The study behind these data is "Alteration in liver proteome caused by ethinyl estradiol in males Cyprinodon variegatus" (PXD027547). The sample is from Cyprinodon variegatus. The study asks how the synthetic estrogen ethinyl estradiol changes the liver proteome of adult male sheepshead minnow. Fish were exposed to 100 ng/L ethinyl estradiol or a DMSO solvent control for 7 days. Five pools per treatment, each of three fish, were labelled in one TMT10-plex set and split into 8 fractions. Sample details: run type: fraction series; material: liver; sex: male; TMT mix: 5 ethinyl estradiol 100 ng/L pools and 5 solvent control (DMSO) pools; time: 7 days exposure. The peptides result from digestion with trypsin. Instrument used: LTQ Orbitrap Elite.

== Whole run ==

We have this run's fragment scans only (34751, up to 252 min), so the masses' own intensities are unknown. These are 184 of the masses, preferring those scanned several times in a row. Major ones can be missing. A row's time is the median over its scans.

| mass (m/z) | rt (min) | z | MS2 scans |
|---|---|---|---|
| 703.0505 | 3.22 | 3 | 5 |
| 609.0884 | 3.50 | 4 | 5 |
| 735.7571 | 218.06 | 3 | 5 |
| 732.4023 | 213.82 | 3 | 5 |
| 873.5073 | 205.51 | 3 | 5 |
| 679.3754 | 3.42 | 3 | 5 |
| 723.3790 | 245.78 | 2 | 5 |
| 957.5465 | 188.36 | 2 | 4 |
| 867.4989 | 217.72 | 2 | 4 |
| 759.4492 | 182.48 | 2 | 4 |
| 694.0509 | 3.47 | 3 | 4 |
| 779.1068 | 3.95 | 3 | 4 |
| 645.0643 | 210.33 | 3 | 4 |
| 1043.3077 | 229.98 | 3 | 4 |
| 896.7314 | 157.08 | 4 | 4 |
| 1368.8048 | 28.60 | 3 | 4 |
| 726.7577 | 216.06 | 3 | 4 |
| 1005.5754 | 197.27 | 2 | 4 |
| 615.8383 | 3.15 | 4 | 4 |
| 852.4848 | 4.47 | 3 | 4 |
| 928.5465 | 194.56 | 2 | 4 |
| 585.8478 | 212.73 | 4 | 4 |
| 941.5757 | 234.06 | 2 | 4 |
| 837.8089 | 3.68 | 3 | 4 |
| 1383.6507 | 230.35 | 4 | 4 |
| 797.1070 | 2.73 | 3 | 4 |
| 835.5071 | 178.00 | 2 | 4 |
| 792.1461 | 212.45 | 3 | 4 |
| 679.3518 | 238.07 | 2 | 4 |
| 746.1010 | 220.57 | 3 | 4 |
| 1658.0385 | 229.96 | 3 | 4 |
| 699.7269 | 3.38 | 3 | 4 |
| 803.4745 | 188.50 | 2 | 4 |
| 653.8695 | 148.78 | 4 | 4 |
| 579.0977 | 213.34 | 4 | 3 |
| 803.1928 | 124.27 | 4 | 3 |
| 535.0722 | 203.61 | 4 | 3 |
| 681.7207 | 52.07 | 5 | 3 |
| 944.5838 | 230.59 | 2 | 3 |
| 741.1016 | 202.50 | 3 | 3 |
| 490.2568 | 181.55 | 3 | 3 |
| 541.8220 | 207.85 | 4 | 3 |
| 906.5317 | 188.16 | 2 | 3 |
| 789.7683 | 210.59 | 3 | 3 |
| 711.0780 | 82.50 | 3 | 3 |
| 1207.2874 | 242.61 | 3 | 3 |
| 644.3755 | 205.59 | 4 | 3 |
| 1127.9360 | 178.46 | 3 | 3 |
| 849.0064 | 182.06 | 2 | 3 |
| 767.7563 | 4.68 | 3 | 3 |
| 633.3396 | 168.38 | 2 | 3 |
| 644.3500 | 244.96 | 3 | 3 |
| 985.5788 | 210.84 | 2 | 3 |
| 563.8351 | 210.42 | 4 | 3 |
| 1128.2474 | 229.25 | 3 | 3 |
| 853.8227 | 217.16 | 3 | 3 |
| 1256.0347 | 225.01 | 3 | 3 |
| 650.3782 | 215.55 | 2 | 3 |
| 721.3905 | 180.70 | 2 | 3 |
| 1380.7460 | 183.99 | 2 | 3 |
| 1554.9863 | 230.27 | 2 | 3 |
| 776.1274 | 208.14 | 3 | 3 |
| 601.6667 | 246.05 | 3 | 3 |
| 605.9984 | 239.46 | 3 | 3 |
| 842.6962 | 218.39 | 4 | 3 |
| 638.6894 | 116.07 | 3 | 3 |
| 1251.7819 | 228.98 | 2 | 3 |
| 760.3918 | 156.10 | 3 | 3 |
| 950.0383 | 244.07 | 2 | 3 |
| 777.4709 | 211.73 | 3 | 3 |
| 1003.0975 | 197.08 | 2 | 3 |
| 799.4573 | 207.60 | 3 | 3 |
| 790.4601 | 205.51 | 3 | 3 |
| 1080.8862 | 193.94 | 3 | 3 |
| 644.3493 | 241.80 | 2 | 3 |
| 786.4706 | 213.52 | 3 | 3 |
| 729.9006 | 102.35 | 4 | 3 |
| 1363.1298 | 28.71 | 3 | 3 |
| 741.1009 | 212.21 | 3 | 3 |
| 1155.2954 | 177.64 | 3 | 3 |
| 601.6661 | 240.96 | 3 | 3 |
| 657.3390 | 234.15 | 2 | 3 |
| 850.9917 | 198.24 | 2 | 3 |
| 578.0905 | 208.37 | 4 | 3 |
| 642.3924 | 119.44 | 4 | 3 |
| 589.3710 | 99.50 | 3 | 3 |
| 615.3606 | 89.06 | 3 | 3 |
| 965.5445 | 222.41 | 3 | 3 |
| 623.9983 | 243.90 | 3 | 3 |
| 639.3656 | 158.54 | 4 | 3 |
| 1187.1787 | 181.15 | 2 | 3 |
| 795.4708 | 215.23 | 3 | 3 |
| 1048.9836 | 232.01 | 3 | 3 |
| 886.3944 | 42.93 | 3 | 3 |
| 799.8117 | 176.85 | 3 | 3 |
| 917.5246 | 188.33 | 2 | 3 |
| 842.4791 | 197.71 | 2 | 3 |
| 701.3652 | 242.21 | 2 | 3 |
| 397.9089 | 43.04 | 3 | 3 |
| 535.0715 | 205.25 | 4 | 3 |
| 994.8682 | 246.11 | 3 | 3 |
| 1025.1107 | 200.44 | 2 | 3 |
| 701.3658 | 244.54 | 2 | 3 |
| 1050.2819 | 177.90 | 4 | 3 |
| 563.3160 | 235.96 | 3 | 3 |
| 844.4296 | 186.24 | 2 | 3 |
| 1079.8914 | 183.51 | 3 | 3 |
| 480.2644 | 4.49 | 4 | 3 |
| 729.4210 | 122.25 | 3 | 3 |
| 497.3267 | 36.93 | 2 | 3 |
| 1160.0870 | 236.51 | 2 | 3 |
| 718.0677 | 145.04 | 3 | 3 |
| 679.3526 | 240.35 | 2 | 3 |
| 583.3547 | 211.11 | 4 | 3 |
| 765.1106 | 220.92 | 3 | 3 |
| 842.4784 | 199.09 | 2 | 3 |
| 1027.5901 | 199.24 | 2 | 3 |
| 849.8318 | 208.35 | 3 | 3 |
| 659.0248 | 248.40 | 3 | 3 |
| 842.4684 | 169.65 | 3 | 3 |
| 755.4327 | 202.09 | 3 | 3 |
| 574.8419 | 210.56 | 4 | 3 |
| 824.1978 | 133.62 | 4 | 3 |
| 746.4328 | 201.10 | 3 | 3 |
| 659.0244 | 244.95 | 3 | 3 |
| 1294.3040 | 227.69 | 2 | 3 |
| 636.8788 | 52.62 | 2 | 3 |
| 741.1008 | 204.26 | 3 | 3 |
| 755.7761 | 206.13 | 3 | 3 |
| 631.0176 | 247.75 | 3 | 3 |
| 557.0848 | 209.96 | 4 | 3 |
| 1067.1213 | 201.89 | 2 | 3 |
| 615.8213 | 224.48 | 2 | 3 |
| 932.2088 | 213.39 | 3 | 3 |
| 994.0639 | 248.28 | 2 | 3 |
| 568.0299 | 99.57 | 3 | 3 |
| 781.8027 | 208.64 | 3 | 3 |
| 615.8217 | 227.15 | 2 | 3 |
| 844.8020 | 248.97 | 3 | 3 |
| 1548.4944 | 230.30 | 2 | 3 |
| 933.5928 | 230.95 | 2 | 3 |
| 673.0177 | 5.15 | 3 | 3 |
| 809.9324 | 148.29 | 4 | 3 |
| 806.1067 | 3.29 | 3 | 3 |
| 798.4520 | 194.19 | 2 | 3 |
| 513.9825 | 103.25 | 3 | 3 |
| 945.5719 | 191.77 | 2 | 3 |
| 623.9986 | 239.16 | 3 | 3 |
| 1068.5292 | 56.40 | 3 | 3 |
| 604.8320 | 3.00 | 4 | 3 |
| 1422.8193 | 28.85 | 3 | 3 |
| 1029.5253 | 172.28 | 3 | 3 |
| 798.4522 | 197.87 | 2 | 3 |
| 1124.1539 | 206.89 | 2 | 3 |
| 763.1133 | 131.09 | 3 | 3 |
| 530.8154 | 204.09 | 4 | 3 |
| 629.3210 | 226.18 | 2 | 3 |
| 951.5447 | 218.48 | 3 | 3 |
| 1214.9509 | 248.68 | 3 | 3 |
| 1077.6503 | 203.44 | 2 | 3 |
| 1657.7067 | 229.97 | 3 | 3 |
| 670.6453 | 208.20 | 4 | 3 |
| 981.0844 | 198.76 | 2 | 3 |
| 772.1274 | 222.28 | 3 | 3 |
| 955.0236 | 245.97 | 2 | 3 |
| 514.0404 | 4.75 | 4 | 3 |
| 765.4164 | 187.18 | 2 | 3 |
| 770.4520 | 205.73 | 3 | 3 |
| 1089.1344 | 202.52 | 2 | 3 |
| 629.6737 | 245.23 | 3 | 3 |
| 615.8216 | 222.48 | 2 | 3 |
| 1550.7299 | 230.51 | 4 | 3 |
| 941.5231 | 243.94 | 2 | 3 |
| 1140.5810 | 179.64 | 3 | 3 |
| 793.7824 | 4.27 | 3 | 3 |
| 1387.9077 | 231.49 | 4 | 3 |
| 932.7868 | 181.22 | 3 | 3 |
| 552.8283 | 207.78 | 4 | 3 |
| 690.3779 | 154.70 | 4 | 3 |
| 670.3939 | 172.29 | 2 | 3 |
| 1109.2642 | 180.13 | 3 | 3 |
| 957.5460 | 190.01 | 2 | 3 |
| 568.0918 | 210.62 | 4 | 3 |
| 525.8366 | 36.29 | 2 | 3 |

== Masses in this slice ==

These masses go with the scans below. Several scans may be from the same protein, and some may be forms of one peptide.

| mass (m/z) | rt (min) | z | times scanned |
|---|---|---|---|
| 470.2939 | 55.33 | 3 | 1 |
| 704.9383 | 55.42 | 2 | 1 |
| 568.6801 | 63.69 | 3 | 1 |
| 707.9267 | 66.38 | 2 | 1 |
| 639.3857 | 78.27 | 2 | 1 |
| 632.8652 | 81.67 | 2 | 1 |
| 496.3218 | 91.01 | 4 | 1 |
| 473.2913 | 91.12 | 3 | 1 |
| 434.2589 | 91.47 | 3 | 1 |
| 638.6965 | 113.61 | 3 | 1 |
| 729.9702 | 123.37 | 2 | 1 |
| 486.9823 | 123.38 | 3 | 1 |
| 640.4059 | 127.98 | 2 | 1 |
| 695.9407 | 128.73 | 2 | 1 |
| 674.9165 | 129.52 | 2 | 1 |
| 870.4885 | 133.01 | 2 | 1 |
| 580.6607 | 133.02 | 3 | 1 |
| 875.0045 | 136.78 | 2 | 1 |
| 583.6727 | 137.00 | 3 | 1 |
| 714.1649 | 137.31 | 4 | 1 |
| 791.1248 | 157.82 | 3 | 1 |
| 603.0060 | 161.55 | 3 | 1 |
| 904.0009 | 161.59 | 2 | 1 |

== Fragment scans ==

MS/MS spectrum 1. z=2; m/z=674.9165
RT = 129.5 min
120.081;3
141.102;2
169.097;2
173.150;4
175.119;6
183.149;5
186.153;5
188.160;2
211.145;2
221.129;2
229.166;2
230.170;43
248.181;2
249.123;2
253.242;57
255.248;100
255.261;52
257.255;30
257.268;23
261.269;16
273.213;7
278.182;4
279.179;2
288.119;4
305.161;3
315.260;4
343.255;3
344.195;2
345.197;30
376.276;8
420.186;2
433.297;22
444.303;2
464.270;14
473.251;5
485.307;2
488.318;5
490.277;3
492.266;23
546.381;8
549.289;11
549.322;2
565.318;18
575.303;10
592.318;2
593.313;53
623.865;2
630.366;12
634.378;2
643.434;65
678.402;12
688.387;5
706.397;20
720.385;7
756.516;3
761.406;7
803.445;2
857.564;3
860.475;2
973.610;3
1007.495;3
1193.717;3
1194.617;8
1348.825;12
Possible sequences:
#1 (+229.16)-DFTIPIGK(+229.16)	0.99
Source protein: Pyruvate dehydrogenase E1 component subunit beta (A0A3Q2DJD7)
Ions assigned: 376.276 (y1) | 433.297 (y2) | 546.381 (y3) | 643.434 (y4) | 756.516 (y5) | 857.564 (y6) | 345.197 (b1) | 492.266 (b2) | 593.313 (b3) | 706.397 (b4) | 803.445 (b5) | 575.303 (b3-H2O) | 688.387 (b4-H2O) | 464.270 (a2) | 565.318 (a3) | 678.402 (a4) | 1348.825 (precursor) | 120.081 (imm F) | 230.170 (cleaved tag)

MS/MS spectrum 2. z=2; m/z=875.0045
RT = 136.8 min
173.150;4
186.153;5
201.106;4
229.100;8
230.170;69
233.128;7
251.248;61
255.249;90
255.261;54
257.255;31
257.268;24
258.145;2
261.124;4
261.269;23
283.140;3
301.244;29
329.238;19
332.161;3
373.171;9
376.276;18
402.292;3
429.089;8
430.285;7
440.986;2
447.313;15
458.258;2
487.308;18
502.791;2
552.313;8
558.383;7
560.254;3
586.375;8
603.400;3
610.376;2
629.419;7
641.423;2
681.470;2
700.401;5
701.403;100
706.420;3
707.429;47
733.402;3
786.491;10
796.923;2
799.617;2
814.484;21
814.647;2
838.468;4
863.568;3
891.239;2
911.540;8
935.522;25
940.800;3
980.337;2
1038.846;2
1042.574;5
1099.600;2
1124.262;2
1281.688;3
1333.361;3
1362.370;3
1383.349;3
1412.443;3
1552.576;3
Possible sequences:
#1 (+229.16)-VTGVDIPMPYAK(+229.16)	0.99
Source protein: Pyruvate dehydrogenase E1 component subunit beta (A0A3Q2DJD7)
Ions assigned: 376.276 (y1) | 447.313 (y2) | 610.376 (y3) | 707.429 (y4) | 838.468 (y5) | 935.522 (y6) | 329.238 (b1) | 430.285 (b2) | 487.308 (b3) | 586.375 (b4) | 701.403 (b5) | 814.484 (b6) | 911.540 (b7) | 1042.574 (b8) | 301.244 (a1) | 402.292 (a2) | 558.383 (a4) | 786.491 (a6) | 258.145 (TGV internal) | 332.161 (PYA internal) | 373.171 (TGVD internal) | 560.254 (PMPYA internal) | 230.170 (cleaved tag)

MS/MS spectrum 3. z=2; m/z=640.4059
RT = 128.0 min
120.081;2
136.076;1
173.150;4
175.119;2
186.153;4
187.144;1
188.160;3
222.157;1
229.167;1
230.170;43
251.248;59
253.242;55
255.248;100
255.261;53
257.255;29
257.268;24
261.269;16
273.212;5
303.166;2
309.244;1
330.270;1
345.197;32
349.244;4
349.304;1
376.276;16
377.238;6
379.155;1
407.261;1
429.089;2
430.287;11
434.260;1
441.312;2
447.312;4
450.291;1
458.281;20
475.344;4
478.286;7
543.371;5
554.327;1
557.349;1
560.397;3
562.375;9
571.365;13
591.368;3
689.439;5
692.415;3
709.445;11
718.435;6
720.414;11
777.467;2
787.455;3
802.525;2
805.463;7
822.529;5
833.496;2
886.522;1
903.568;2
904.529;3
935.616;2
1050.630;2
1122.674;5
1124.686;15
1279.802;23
Possible sequences:
#1 (+229.16)-DIIFSVK(+229.16)	0.98
Source protein: Pyruvate dehydrogenase E1 component subunit beta (A0A3Q2DJD7)
Ions assigned: 376.276 (y1) | 475.344 (y2) | 562.375 (y3) | 709.445 (y4) | 822.529 (y5) | 935.616 (y6) | 345.197 (b1) | 458.281 (b2) | 571.365 (b3) | 718.435 (b4) | 805.463 (b5) | 904.529 (b6) | 692.415 (y4-NH3) | 787.455 (b5-H2O) | 886.522 (b6-H2O) | 430.287 (a2) | 543.371 (a3) | 777.467 (a5) | 1279.802 (precursor) | 120.081 (imm F) | 230.170 (cleaved tag)

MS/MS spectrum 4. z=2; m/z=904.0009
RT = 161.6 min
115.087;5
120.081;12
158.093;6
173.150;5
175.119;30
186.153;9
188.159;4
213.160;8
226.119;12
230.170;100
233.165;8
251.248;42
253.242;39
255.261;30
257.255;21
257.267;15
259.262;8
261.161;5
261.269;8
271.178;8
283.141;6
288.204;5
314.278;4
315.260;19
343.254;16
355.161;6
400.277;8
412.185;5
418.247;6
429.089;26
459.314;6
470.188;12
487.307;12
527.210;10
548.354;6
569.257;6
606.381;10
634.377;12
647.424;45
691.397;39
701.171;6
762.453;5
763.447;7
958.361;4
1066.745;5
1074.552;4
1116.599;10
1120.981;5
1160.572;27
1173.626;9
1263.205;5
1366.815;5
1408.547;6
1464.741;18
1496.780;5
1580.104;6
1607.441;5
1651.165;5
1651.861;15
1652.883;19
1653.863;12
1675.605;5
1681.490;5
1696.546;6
Possible sequences:
#1 (+229.16)-IGSFGPQEDVLFLR	0.99
Source protein: acetyl-CoA carboxylase (A0A3Q2C9J6)
Ions assigned: 175.119 (y1) | 288.204 (y2) | 548.354 (y4) | 647.424 (y5) | 762.453 (y6) | 1116.599 (y9) | 1173.626 (y10) | 1464.741 (y13) | 343.254 (b1) | 400.277 (b2) | 487.307 (b3) | 634.377 (b4) | 691.397 (b5) | 1160.572 (b9) | 158.093 (y1-NH3) | 271.178 (y2-NH3) | 418.247 (y3-NH3) | 315.260 (a1) | 459.314 (a3) | 606.381 (a4) | 283.141 (GPQ internal) | 355.161 (PQE internal) | 412.185 (GPQE internal) | 470.188 (PQED internal) | 569.257 (PQEDV internal) | 120.081 (imm F) | 230.170 (cleaved tag)

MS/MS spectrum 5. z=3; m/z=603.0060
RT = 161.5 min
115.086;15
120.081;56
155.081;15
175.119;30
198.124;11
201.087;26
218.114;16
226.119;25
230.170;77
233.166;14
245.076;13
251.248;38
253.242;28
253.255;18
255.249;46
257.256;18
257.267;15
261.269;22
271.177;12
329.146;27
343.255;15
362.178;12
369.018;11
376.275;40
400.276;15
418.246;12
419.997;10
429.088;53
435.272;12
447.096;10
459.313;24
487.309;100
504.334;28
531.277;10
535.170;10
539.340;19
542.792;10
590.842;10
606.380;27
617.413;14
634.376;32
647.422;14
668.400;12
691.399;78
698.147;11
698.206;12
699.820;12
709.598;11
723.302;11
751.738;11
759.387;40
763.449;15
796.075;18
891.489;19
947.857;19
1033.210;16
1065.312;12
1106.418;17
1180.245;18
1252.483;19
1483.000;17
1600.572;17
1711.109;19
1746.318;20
The same neutral mass as scan 4, in a different charge state and at about the same time. Recurring here: that scan's b1, b2, b3, b4, b5, y1 and y5.
Possible sequences:
#1 (+229.16)-IGSFGPQEDVLFLR	0.99
Source protein: acetyl-CoA carboxylase (A0A3Q2C9J6)
Ions assigned: 175.119 (y1) | 435.272 (y3) | 647.422 (y5) | 891.489 (y7) | 343.255 (b1) | 400.276 (b2) | 487.309 (b3) | 634.376 (b4) | 691.399 (b5) | 271.177 (y2-NH3) | 418.246 (y3-NH3) | 459.313 (a3) | 606.380 (a4) | 120.081 (imm F) | 230.170 (cleaved tag)

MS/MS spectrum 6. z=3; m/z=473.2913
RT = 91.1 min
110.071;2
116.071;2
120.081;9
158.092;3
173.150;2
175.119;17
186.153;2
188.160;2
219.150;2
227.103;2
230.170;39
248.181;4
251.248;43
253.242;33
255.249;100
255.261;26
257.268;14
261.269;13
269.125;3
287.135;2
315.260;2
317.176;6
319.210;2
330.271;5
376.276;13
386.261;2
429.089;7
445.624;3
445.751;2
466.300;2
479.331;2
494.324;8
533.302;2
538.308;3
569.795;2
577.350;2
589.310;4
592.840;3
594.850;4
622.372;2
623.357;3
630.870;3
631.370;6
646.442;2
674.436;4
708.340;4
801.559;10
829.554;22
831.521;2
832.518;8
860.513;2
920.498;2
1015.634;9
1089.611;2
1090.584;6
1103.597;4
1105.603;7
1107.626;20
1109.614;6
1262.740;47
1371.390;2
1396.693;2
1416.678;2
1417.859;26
Possible sequences:
#1 (+229.16)-LK(+229.16)EWVER	0.50
Source protein: acetyl-CoA carboxylase (A0A3Q2C9J6), if the peptide is right
Ions assigned: 175.119 (y1) | 589.310 (y4) | 538.308 (y6^2) | 829.554 (b3) | 1015.634 (b4) | 622.372 (b6^2) | 158.092 (y1-NH3) | 287.135 (y2-NH3) | 315.260 (a1) | 801.559 (a3) | 1417.859 (precursor) | 230.170 (cleaved tag)

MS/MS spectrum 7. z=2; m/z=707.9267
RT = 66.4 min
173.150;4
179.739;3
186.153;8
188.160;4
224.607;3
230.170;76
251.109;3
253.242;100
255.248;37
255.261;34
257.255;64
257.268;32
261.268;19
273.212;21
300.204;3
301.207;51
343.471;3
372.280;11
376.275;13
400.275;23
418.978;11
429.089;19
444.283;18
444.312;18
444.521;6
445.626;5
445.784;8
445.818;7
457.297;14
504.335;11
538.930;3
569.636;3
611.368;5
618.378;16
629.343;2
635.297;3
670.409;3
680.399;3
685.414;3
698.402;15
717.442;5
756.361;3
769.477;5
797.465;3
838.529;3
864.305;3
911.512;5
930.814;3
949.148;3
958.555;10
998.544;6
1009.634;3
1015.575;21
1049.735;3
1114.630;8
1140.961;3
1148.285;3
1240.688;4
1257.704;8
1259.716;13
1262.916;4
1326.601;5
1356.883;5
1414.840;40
Possible sequences:
#1 (+229.16)-AVGPGSVNQK(+229.16)	0.99
Source protein: 10 kDa heat shock protein, mitochondrial (A0A3Q2CC52)
Ions assigned: 376.275 (y1) | 504.335 (y2) | 618.378 (y3) | 717.442 (y4) | 958.555 (y7) | 1015.575 (y8) | 1114.630 (y9) | 301.207 (b1) | 400.275 (b2) | 457.297 (b3) | 611.368 (b5) | 698.402 (b6) | 797.465 (b7) | 911.512 (b8) | 998.544 (y8-NH3) | 680.399 (b6-H2O) | 273.212 (a1) | 372.280 (a2) | 670.409 (a6) | 769.477 (a7) | 1414.840 (precursor) | 230.170 (cleaved tag)

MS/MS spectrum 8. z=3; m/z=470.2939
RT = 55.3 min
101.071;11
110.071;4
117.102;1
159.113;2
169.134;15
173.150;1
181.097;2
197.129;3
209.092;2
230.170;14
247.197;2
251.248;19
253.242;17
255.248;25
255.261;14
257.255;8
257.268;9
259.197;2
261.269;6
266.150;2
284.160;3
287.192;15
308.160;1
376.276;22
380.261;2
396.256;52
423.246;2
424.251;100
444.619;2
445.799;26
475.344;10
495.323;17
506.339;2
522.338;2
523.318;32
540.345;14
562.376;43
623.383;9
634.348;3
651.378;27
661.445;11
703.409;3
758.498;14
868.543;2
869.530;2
Possible sequences:
#1 (+229.16)-GHVQPVSVK(+229.16)	0.99
Source protein: 10 kDa heat shock protein, mitochondrial (A0A3Q2CC52)
Ions assigned: 376.276 (y1) | 475.344 (y2) | 562.376 (y3) | 661.445 (y4) | 758.498 (y5) | 287.192 (b1) | 424.251 (b2) | 523.318 (b3) | 651.378 (b4) | 868.543 (y6-H2O) | 869.530 (y6-NH3) | 634.348 (b4-NH3) | 259.197 (a1) | 396.256 (a2) | 495.323 (a3) | 623.383 (a4) | 169.134 (PV-CO internal) | 197.129 (PV internal) | 266.150 (PVS-H2O internal) | 284.160 (PVS internal) | 101.071 (imm Q) | 110.071 (imm H) | 230.170 (cleaved tag)

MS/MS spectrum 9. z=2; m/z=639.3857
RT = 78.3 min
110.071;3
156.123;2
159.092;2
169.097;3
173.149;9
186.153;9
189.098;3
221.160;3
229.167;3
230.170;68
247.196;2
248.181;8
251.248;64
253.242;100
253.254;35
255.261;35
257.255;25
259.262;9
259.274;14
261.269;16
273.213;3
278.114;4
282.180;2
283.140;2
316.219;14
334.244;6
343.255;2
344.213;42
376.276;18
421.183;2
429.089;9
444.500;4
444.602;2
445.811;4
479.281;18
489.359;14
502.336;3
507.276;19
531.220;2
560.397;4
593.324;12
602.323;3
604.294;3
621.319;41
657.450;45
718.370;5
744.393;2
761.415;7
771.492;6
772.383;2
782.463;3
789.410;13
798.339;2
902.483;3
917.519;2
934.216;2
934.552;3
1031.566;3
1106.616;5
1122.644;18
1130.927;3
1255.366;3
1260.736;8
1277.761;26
Possible sequences:
#1 (+229.16)-NYNPALK(+229.16)	0.99
Source protein: chitinase (A0A3Q2DP18)
Ions assigned: 376.276 (y1) | 489.359 (y2) | 560.397 (y3) | 657.450 (y4) | 771.492 (y5) | 934.552 (y6) | 344.213 (b1) | 507.276 (b2) | 621.319 (b3) | 718.370 (b4) | 789.410 (b5) | 604.294 (b3-NH3) | 772.383 (b5-NH3) | 316.219 (a1) | 479.281 (a2) | 593.324 (a3) | 761.415 (a5) | 1277.761 (precursor) | 282.180 (PAL internal) | 283.140 (NPA internal) | 230.170 (cleaved tag)

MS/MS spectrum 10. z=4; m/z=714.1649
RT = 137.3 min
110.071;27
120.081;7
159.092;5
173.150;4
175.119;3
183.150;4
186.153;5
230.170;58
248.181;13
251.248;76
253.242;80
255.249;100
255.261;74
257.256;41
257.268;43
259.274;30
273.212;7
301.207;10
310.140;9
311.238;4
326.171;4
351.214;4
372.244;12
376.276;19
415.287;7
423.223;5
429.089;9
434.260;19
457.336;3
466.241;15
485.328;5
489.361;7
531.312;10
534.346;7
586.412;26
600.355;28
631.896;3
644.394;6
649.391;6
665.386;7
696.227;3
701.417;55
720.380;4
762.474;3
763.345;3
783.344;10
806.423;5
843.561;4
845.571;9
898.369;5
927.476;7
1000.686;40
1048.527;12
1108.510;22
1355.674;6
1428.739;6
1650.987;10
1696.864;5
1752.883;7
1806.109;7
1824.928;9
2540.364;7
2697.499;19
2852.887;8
Possible sequences:
#1 (+229.16)-AAIDWFDGK(+229.16)EFN(+0.98)GK(+229.16)PIK(+229.16)	0.98
Source protein: RNA-binding protein FUS-like (A0A3Q2FN76)
Ions assigned: 376.276 (y1) | 489.361 (y2) | 586.412 (y3) | 1000.686 (y5) | 631.896 (y7^2) | 1806.109 (y10) | 301.207 (b1) | 372.244 (b2) | 485.328 (b3) | 600.355 (b4) | 1048.527 (b7) | 927.476 (b12^2) | 273.212 (a1) | 457.336 (a3) | 120.081 (imm F) | 159.092 (imm W) | 230.170 (cleaved tag)

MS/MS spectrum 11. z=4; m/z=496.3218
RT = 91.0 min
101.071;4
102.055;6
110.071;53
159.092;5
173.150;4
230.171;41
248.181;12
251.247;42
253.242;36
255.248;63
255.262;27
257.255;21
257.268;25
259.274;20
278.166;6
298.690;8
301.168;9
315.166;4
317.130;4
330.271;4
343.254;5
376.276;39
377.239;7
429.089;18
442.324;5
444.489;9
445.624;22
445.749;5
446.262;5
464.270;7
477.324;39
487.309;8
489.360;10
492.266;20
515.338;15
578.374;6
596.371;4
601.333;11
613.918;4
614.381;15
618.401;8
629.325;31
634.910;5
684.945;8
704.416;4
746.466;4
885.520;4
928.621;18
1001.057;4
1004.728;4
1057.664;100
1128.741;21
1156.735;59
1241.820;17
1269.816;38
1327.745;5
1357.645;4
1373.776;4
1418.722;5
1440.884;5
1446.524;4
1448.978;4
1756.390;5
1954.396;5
Possible sequences:
#1 (+229.16)-LVEK(+229.16)EVLVHTK(+229.16)	0.99
Source protein: H15 domain-containing protein (A0A3Q2DWY9)
Ions assigned: 376.276 (y1) | 477.324 (y2) | 614.381 (y3) | 343.254 (b1) | 442.324 (b2) | 928.621 (b4) | 1057.664 (b5) | 1156.735 (b6) | 1269.816 (b7) | 684.945 (b8^2) | 596.371 (y3-H2O) | 298.690 (y3-H2O^2) | 1128.741 (a6) | 1241.820 (a7) | 102.055 (imm E) | 110.071 (imm H) | 230.171 (cleaved tag)

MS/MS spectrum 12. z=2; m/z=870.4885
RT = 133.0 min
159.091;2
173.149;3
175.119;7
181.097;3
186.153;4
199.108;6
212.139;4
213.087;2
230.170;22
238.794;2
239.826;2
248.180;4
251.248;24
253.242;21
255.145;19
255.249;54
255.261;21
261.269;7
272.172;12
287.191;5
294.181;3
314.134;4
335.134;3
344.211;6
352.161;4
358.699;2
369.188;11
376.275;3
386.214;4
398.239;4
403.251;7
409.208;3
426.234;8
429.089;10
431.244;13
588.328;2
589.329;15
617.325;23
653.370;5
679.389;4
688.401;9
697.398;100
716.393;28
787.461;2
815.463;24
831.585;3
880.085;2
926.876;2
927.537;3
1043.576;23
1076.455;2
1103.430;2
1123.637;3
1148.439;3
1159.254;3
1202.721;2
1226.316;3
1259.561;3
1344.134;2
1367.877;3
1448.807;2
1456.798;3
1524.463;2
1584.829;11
Possible sequences:
#1 (+229.16)-GGSWVVIDPTINPR	0.99
Source protein: acetyl-CoA carboxylase (A0A3Q2C9J6)
Ions assigned: 175.119 (y1) | 272.172 (y2) | 386.214 (y3) | 697.398 (y6) | 1123.637 (y10) | 287.191 (b1) | 344.211 (b2) | 431.244 (b3) | 617.325 (b4) | 716.393 (b5) | 815.463 (b6) | 1043.576 (b8) | 255.145 (y2-NH3) | 369.188 (y3-NH3) | 679.389 (y6-H2O) | 403.251 (a3) | 589.329 (a4) | 688.401 (a5) | 787.461 (a6) | 181.097 (PT-H2O internal) | 199.108 (PT internal) | 213.087 (DP internal) | 314.134 (DPT internal) | 426.234 (PTIN internal) | 159.091 (imm W) | 230.170 (cleaved tag)

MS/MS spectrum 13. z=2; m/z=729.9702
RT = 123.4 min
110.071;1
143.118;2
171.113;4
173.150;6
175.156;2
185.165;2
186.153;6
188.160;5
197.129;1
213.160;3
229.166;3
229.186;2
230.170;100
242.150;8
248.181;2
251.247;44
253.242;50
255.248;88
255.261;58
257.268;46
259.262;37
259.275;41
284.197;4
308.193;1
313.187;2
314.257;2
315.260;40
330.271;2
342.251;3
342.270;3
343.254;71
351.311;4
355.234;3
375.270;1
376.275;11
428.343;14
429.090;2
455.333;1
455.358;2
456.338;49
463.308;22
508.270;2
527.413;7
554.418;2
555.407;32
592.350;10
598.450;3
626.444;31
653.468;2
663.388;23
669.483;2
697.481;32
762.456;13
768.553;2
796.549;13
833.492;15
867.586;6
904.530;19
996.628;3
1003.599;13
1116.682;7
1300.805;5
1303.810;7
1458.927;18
Possible sequences:
#1 (+229.16)-LIVAAVAESK(+229.16)	0.99
Source protein: H15 domain-containing protein (A0A3Q2DWY9)
Ions assigned: 376.275 (y1) | 463.308 (y2) | 592.350 (y3) | 663.388 (y4) | 762.456 (y5) | 833.492 (y6) | 904.530 (y7) | 1003.599 (y8) | 1116.682 (y9) | 343.254 (b1) | 456.338 (b2) | 555.407 (b3) | 626.444 (b4) | 697.481 (b5) | 796.549 (b6) | 867.586 (b7) | 996.628 (b8) | 315.260 (a1) | 428.343 (a2) | 527.413 (a3) | 598.450 (a4) | 669.483 (a5) | 768.553 (a6) | 1458.927 (precursor) | 143.118 (VA-CO internal) | 171.113 (VA internal) | 185.165 (IV-CO internal) | 213.160 (IV internal) | 242.150 (VAA internal) | 284.197 (IVA internal) | 313.187 (AAVA internal) | 355.234 (IVAA internal) | 230.170 (cleaved tag)

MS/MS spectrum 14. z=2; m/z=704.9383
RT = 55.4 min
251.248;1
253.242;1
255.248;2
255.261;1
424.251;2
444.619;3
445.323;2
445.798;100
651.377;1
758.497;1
Same neutral mass as scan 8, in a different charge state and at about the same time. Recurring here: that scan's b2, b4 and y5.
Possible sequences:
#1 (+229.16)-GHVQPVSVK(+229.16)	0.90
Source protein: 10 kDa heat shock protein, mitochondrial (A0A3Q2CC52)
Ions assigned: 758.497 (y5) | 424.251 (b2) | 651.377 (b4)

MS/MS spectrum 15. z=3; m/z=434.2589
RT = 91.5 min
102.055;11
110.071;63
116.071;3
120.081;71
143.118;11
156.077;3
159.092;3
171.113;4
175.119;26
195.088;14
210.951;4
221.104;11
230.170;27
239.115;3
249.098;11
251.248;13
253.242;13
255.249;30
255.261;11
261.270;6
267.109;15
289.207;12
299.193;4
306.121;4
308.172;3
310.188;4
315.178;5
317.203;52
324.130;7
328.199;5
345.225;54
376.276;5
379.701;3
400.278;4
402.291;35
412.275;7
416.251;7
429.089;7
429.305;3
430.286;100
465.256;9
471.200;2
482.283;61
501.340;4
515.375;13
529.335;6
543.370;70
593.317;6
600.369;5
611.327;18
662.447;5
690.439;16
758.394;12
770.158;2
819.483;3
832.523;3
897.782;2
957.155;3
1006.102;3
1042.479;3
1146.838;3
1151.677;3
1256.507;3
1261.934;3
Possible sequences:
#1 (+229.16)-SLLFEHGIR	0.99
Source protein: acetyl-CoA carboxylase (A0A3Q2C9J6)
Ions assigned: 175.119 (y1) | 345.225 (y3) | 482.283 (y4) | 611.327 (y5) | 758.394 (y6) | 379.701 (y6^2) | 317.203 (b1) | 430.286 (b2) | 543.370 (b3) | 690.439 (b4) | 819.483 (b5) | 328.199 (y3-NH3) | 465.256 (y4-NH3) | 593.317 (y5-H2O) | 412.275 (b2-H2O) | 289.207 (a1) | 402.291 (a2) | 515.375 (a3) | 662.447 (a4) | 143.118 (GI-CO internal) | 171.113 (GI internal) | 195.088 (HG internal) | 239.115 (EH-CO internal) | 249.098 (EH-H2O internal) | 267.109 (EH internal) | 306.121 (EHG-H2O internal) | 308.172 (HGI internal) | 324.130 (EHG internal) | 471.200 (FEHG internal) | 102.055 (imm E) | 110.071 (imm H) | 120.081 (imm F) | 230.170 (cleaved tag)

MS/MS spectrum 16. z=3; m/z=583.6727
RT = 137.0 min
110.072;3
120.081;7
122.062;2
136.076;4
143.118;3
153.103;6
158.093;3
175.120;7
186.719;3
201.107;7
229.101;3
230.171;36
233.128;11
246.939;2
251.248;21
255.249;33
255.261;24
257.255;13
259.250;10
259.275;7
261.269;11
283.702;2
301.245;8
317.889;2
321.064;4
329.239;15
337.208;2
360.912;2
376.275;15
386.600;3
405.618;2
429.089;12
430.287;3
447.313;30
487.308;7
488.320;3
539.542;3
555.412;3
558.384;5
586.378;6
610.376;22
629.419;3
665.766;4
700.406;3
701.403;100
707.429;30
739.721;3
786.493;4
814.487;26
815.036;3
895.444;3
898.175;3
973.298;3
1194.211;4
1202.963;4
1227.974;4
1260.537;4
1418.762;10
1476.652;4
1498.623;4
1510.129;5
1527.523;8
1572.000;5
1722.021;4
The same neutral mass as scan 2, at another charge and at about the same time. Recurring here: scan 2's b3, b4, b5, b6, y1, y2, y3 and y4.
Possible sequences:
#1 (+229.16)-VTGVDIPMPYAK(+229.16)	0.99
Source protein: Pyruvate dehydrogenase E1 component subunit beta (A0A3Q2DJD7)
Ions assigned: 376.275 (y1) | 447.313 (y2) | 610.376 (y3) | 707.429 (y4) | 329.239 (b1) | 430.287 (b2) | 487.308 (b3) | 586.378 (b4) | 701.403 (b5) | 814.487 (b6) | 301.245 (a1) | 558.384 (a4) | 786.493 (a6) | 201.107 (PM-CO internal) | 229.101 (PM internal) | 136.076 (imm Y) | 230.171 (cleaved tag)

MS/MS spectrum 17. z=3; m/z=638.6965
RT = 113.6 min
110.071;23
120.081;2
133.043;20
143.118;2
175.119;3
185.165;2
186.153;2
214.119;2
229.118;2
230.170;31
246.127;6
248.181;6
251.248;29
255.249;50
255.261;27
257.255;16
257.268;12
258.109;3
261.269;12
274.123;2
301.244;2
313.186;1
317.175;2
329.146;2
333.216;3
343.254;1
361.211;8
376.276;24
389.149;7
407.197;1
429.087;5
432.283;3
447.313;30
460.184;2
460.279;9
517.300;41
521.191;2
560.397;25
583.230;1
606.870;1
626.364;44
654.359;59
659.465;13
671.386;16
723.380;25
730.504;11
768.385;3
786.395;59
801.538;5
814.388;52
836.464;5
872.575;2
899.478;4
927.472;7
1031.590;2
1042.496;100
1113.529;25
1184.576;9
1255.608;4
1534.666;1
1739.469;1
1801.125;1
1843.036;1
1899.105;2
Possible sequences:
#1 (+229.16)-MVGHC(+57.02)LDAAAVLAK(+229.16)	0.99
Source protein: Pyruvate dehydrogenase E1 component subunit beta (A0A3Q2DJD7)
Ions assigned: 376.276 (y1) | 447.313 (y2) | 560.397 (y3) | 659.465 (y4) | 730.504 (y5) | 801.538 (y6) | 872.575 (y7) | 361.211 (b1) | 460.279 (b2) | 517.300 (b3) | 654.359 (b4) | 814.388 (b5) | 927.472 (b6) | 1042.496 (b7) | 1113.529 (b8) | 1184.576 (b9) | 1255.608 (b10) | 333.216 (a1) | 432.283 (a2) | 626.364 (a4) | 786.395 (a5) | 899.478 (a6) | 214.119 (AAA internal) | 229.118 (LD internal) | 246.127 (C(+57.02)L-CO internal) | 258.109 (DAA internal) | 274.123 (C(+57.02)L internal) | 313.186 (AAAV internal) | 329.146 (DAAA internal) | 389.149 (C(+57.02)LD internal) | 460.184 (C(+57.02)LDA internal) | 110.071 (imm H) | 133.043 (imm C(cam)) | 230.170 (cleaved tag)

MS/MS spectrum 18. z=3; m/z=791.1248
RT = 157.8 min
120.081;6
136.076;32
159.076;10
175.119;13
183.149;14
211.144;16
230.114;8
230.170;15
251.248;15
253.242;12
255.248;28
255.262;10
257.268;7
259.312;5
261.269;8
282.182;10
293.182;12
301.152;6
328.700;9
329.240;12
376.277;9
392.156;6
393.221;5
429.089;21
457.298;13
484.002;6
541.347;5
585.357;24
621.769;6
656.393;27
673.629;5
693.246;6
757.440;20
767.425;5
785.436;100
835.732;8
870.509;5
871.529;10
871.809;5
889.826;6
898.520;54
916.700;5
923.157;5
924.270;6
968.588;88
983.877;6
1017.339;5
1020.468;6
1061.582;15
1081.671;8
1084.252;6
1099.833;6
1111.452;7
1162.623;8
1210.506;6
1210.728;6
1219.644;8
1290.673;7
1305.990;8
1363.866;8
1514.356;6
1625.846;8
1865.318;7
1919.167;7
Possible sequences:
#1 (+229.16)-VQQAELYTGALPLAQTVALR	0.99
Source protein: acetyl-CoA carboxylase (A0A3Q2C9J6)
Ions assigned: 175.119 (y1) | 871.529 (y8) | 968.588 (y9) | 1081.671 (y10) | 541.347 (y10^2) | 329.240 (b1) | 457.298 (b2) | 585.357 (b3) | 656.393 (b4) | 785.436 (b5) | 898.520 (b6) | 1061.582 (b7) | 1162.623 (b8) | 1219.644 (b9) | 1290.673 (b10) | 767.425 (b5-H2O) | 757.440 (a5) | 159.076 (TG internal) | 183.149 (LP-CO internal) | 211.144 (LP internal) | 230.114 (QT internal) | 282.182 (ALP internal) | 301.152 (AQT internal) | 136.076 (imm Y) | 230.170 (cleaved tag)

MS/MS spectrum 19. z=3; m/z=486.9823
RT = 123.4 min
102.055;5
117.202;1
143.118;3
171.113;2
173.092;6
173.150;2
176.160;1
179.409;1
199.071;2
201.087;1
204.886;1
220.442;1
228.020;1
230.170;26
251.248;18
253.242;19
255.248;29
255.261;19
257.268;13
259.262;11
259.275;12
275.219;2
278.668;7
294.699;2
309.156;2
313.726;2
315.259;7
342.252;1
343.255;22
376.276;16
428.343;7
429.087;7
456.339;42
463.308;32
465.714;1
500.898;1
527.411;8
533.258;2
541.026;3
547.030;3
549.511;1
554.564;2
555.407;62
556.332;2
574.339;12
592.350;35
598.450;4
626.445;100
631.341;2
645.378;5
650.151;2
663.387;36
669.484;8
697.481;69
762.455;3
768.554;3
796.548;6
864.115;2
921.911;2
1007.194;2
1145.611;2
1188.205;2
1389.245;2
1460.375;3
The same neutral mass as scan 13, in a different charge state and at about the same time. The peaks in common include scan 13's b4, b5, b6, y1, y2, y3, y4 and y5.
Possible sequences:
#1 (+229.16)-LIVAAVAESK(+229.16)	0.99
Source protein: H15 domain-containing protein (A0A3Q2DWY9)
Ions assigned: 376.276 (y1) | 463.308 (y2) | 592.350 (y3) | 663.387 (y4) | 762.455 (y5) | 343.255 (b1) | 456.339 (b2) | 555.407 (b3) | 626.445 (b4) | 697.481 (b5) | 796.548 (b6) | 574.339 (y3-H2O) | 645.378 (y4-H2O) | 315.259 (a1) | 428.343 (a2) | 527.411 (a3) | 598.450 (a4) | 669.484 (a5) | 768.554 (a6) | 143.118 (VA-CO internal) | 171.113 (VA internal) | 173.092 (AE-CO internal) | 201.087 (AE internal) | 102.055 (imm E) | 230.170 (cleaved tag)

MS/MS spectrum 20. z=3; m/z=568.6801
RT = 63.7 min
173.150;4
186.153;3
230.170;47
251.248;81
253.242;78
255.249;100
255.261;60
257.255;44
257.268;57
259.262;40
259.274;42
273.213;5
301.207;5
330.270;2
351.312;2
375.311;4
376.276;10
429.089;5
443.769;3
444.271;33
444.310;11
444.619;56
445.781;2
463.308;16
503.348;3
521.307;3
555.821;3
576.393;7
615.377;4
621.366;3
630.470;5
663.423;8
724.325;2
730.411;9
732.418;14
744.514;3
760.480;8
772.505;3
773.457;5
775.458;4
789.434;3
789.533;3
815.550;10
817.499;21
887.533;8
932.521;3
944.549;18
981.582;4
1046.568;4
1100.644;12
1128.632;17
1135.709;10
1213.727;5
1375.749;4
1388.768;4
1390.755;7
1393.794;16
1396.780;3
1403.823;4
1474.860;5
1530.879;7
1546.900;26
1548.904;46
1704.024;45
Possible sequences:
#1 (+229.16)-AK(+229.16)NDGPSLSK(+229.16)	0.99
Source protein: H15 domain-containing protein (A0A3Q2DWY9)
Ions assigned: 376.276 (y1) | 463.308 (y2) | 576.393 (y3) | 663.423 (y4) | 760.480 (y5) | 817.499 (y6) | 932.521 (y7) | 1046.568 (y8) | 1403.823 (y9) | 301.207 (b1) | 772.505 (b3) | 887.533 (b4) | 444.271 (b4^2) | 944.549 (b5) | 521.307 (b6^2) | 1128.632 (b7) | 621.366 (b8^2) | 555.821 (b7-H2O^2) | 273.213 (a1) | 630.470 (a2) | 744.514 (a3) | 1100.644 (a7) | 1704.024 (precursor) | 230.170 (cleaved tag)

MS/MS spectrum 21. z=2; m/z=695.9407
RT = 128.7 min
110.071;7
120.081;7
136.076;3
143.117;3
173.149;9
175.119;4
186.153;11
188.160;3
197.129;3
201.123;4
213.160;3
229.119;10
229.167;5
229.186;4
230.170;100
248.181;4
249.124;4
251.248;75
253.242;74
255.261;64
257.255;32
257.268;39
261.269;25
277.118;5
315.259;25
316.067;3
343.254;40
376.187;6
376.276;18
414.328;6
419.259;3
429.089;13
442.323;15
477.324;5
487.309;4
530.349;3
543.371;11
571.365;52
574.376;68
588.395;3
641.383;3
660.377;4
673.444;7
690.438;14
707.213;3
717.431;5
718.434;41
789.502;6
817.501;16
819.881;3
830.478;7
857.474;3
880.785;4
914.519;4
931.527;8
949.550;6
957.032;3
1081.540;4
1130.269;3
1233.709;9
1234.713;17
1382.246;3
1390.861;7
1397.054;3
Possible sequences:
#1 (+229.16)-LVEFVPTK(+229.16)	0.99
Source protein: acetyl-CoA carboxylase (A0A3Q2C9J6)
Ions assigned: 376.276 (y1) | 477.324 (y2) | 574.376 (y3) | 673.444 (y4) | 949.550 (y6) | 343.254 (b1) | 442.323 (b2) | 571.365 (b3) | 718.434 (b4) | 817.501 (b5) | 315.259 (a1) | 414.328 (a2) | 543.371 (a3) | 690.438 (a4) | 789.502 (a5) | 1390.861 (precursor) | 376.187 (VEF internal) | 120.081 (imm F) | 230.170 (cleaved tag)

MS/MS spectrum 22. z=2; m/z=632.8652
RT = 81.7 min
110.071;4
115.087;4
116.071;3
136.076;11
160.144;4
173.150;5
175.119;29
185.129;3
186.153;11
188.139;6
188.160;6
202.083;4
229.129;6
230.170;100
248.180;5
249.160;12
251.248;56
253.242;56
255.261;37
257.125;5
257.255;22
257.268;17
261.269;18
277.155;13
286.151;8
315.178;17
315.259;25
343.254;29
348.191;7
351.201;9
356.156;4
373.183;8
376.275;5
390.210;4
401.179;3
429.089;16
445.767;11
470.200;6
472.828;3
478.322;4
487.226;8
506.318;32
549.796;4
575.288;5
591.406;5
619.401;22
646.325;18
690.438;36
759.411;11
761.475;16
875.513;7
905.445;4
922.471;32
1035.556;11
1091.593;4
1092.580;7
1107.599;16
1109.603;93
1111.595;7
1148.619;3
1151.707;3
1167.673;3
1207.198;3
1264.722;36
Possible sequences:
#1 (+229.16)-IYIAANSGAR	0.99
Source protein: acetyl-CoA carboxylase (A0A3Q2C9J6)
Ions assigned: 175.119 (y1) | 390.210 (y4) | 575.288 (y6) | 646.325 (y7) | 759.411 (y8) | 922.471 (y9) | 343.254 (b1) | 506.318 (b2) | 619.401 (b3) | 690.438 (b4) | 761.475 (b5) | 875.513 (b6) | 229.129 (y2-NH3) | 286.151 (y3-NH3) | 373.183 (y4-NH3) | 487.226 (y5-NH3) | 905.445 (y9-NH3) | 315.259 (a1) | 478.322 (a2) | 591.406 (a3) | 1264.722 (precursor) | 257.125 (AAN internal) | 348.191 (YIA internal) | 136.076 (imm Y) | 230.170 (cleaved tag)

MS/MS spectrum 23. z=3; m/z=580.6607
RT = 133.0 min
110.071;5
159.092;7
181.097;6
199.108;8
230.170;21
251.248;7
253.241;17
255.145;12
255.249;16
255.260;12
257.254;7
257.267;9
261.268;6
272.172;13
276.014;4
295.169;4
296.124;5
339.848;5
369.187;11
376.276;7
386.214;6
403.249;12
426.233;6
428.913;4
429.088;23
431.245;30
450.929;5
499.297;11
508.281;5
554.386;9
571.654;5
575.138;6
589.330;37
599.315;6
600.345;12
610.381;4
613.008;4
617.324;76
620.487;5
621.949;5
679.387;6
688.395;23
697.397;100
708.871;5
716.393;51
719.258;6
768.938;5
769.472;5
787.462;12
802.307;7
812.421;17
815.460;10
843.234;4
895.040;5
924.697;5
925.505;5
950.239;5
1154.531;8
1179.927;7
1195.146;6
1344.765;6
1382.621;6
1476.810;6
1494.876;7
Same neutral mass as scan 12, at another charge and at about the same time. Shared peaks include scan 12's b3, b4, b5, b6, y2, y3 and y6.
Possible sequences:
#1 (+229.16)-GGSWVVIDPTINPR	0.99
Source protein: acetyl-CoA carboxylase (A0A3Q2C9J6)
Ions assigned: 272.172 (y2) | 386.214 (y3) | 499.297 (y4) | 600.345 (y5) | 697.397 (y6) | 812.421 (y7) | 925.505 (y8) | 431.245 (b3) | 617.324 (b4) | 716.393 (b5) | 815.460 (b6) | 255.145 (y2-NH3) | 369.187 (y3-NH3) | 679.387 (y6-H2O) | 599.315 (b4-H2O) | 403.249 (a3) | 589.330 (a4) | 688.395 (a5) | 787.462 (a6) | 181.097 (PT-H2O internal) | 199.108 (PT internal) | 426.233 (PTIN internal) | 159.092 (imm W) | 230.170 (cleaved tag)

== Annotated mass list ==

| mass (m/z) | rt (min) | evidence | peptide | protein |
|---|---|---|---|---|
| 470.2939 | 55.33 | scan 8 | (+229.16)-GHVQPVSVK(+229.16) | 10 kDa heat shock protein, mitochondrial (A0A3Q2CC52) |
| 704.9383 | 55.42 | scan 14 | (+229.16)-GHVQPVSVK(+229.16) | 10 kDa heat shock protein, mitochondrial (A0A3Q2CC52) |
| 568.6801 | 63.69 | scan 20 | (+229.16)-AK(+229.16)NDGPSLSK(+229.16) | H15 domain-containing protein (A0A3Q2DWY9) |
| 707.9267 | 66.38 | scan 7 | (+229.16)-AVGPGSVNQK(+229.16) | 10 kDa heat shock protein, mitochondrial (A0A3Q2CC52) |
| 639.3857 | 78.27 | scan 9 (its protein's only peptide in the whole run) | (+229.16)-NYNPALK(+229.16) | chitinase (A0A3Q2DP18) (rests on one peptide) |
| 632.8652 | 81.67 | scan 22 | (+229.16)-IYIAANSGAR | acetyl-CoA carboxylase (A0A3Q2C9J6) |
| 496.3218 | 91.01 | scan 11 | (+229.16)-LVEK(+229.16)EVLVHTK(+229.16) | H15 domain-containing protein (A0A3Q2DWY9) |
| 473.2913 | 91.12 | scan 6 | (+229.16)-LK(+229.16)EWVER (only a guess) | acetyl-CoA carboxylase (A0A3Q2C9J6), if the peptide is right |
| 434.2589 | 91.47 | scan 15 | (+229.16)-SLLFEHGIR | acetyl-CoA carboxylase (A0A3Q2C9J6) |
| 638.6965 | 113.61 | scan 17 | (+229.16)-MVGHC(+57.02)LDAAAVLAK(+229.16) | Pyruvate dehydrogenase E1 component subunit beta (A0A3Q2DJD7) |
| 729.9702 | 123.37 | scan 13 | (+229.16)-LIVAAVAESK(+229.16) | H15 domain-containing protein (A0A3Q2DWY9) |
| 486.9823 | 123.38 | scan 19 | (+229.16)-LIVAAVAESK(+229.16) | H15 domain-containing protein (A0A3Q2DWY9) |
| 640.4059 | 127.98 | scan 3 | (+229.16)-DIIFSVK(+229.16) | Pyruvate dehydrogenase E1 component subunit beta (A0A3Q2DJD7) |
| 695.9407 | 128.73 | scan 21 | (+229.16)-LVEFVPTK(+229.16) | acetyl-CoA carboxylase (A0A3Q2C9J6) |
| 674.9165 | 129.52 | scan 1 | (+229.16)-DFTIPIGK(+229.16) | Pyruvate dehydrogenase E1 component subunit beta (A0A3Q2DJD7) |
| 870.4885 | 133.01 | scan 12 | (+229.16)-GGSWVVIDPTINPR | acetyl-CoA carboxylase (A0A3Q2C9J6) |
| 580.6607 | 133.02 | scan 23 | (+229.16)-GGSWVVIDPTINPR | acetyl-CoA carboxylase (A0A3Q2C9J6) |
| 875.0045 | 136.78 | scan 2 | (+229.16)-VTGVDIPMPYAK(+229.16) | Pyruvate dehydrogenase E1 component subunit beta (A0A3Q2DJD7) |
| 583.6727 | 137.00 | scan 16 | (+229.16)-VTGVDIPMPYAK(+229.16) | Pyruvate dehydrogenase E1 component subunit beta (A0A3Q2DJD7) |
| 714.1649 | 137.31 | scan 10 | (+229.16)-AAIDWFDGK(+229.16)EFN(+0.98)GK(+229.16)PIK(+229.16) | RNA-binding protein FUS-like (A0A3Q2FN76) |
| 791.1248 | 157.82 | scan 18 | (+229.16)-VQQAELYTGALPLAQTVALR | acetyl-CoA carboxylase (A0A3Q2C9J6) |
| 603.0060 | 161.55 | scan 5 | (+229.16)-IGSFGPQEDVLFLR | acetyl-CoA carboxylase (A0A3Q2C9J6) |
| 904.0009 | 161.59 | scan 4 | (+229.16)-IGSFGPQEDVLFLR | acetyl-CoA carboxylase (A0A3Q2C9J6) |

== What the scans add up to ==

- Scans 1, 2, 3, 16 and 17: 4 peptides of Pyruvate dehydrogenase E1 component subunit beta (A0A3Q2DJD7). These scans cover residues 221-228, 246-259, 326-337 and 349-355 of its 360 residues.
- Scans 4, 5, 12, 15, 18, 21, 22 and 23: 6 peptides of acetyl-CoA carboxylase (A0A3Q2C9J6). These scans cover residues 827-846, 1320-1328, 1679-1692, 1705-1714, 1913-1920 and 2081-2094 of its 2338 residues. Scan 6 may belong here too.
- Scans 7, 8 and 14: 2 peptides of 10 kDa heat shock protein, mitochondrial (A0A3Q2CC52). These scans cover residues 45-63 of its 99 residues.
- Scans 11, 13, 19 and 20: 3 peptides of H15 domain-containing protein (A0A3Q2DWY9). These scans cover residues 25-44 and 79-89 of its 200 residues.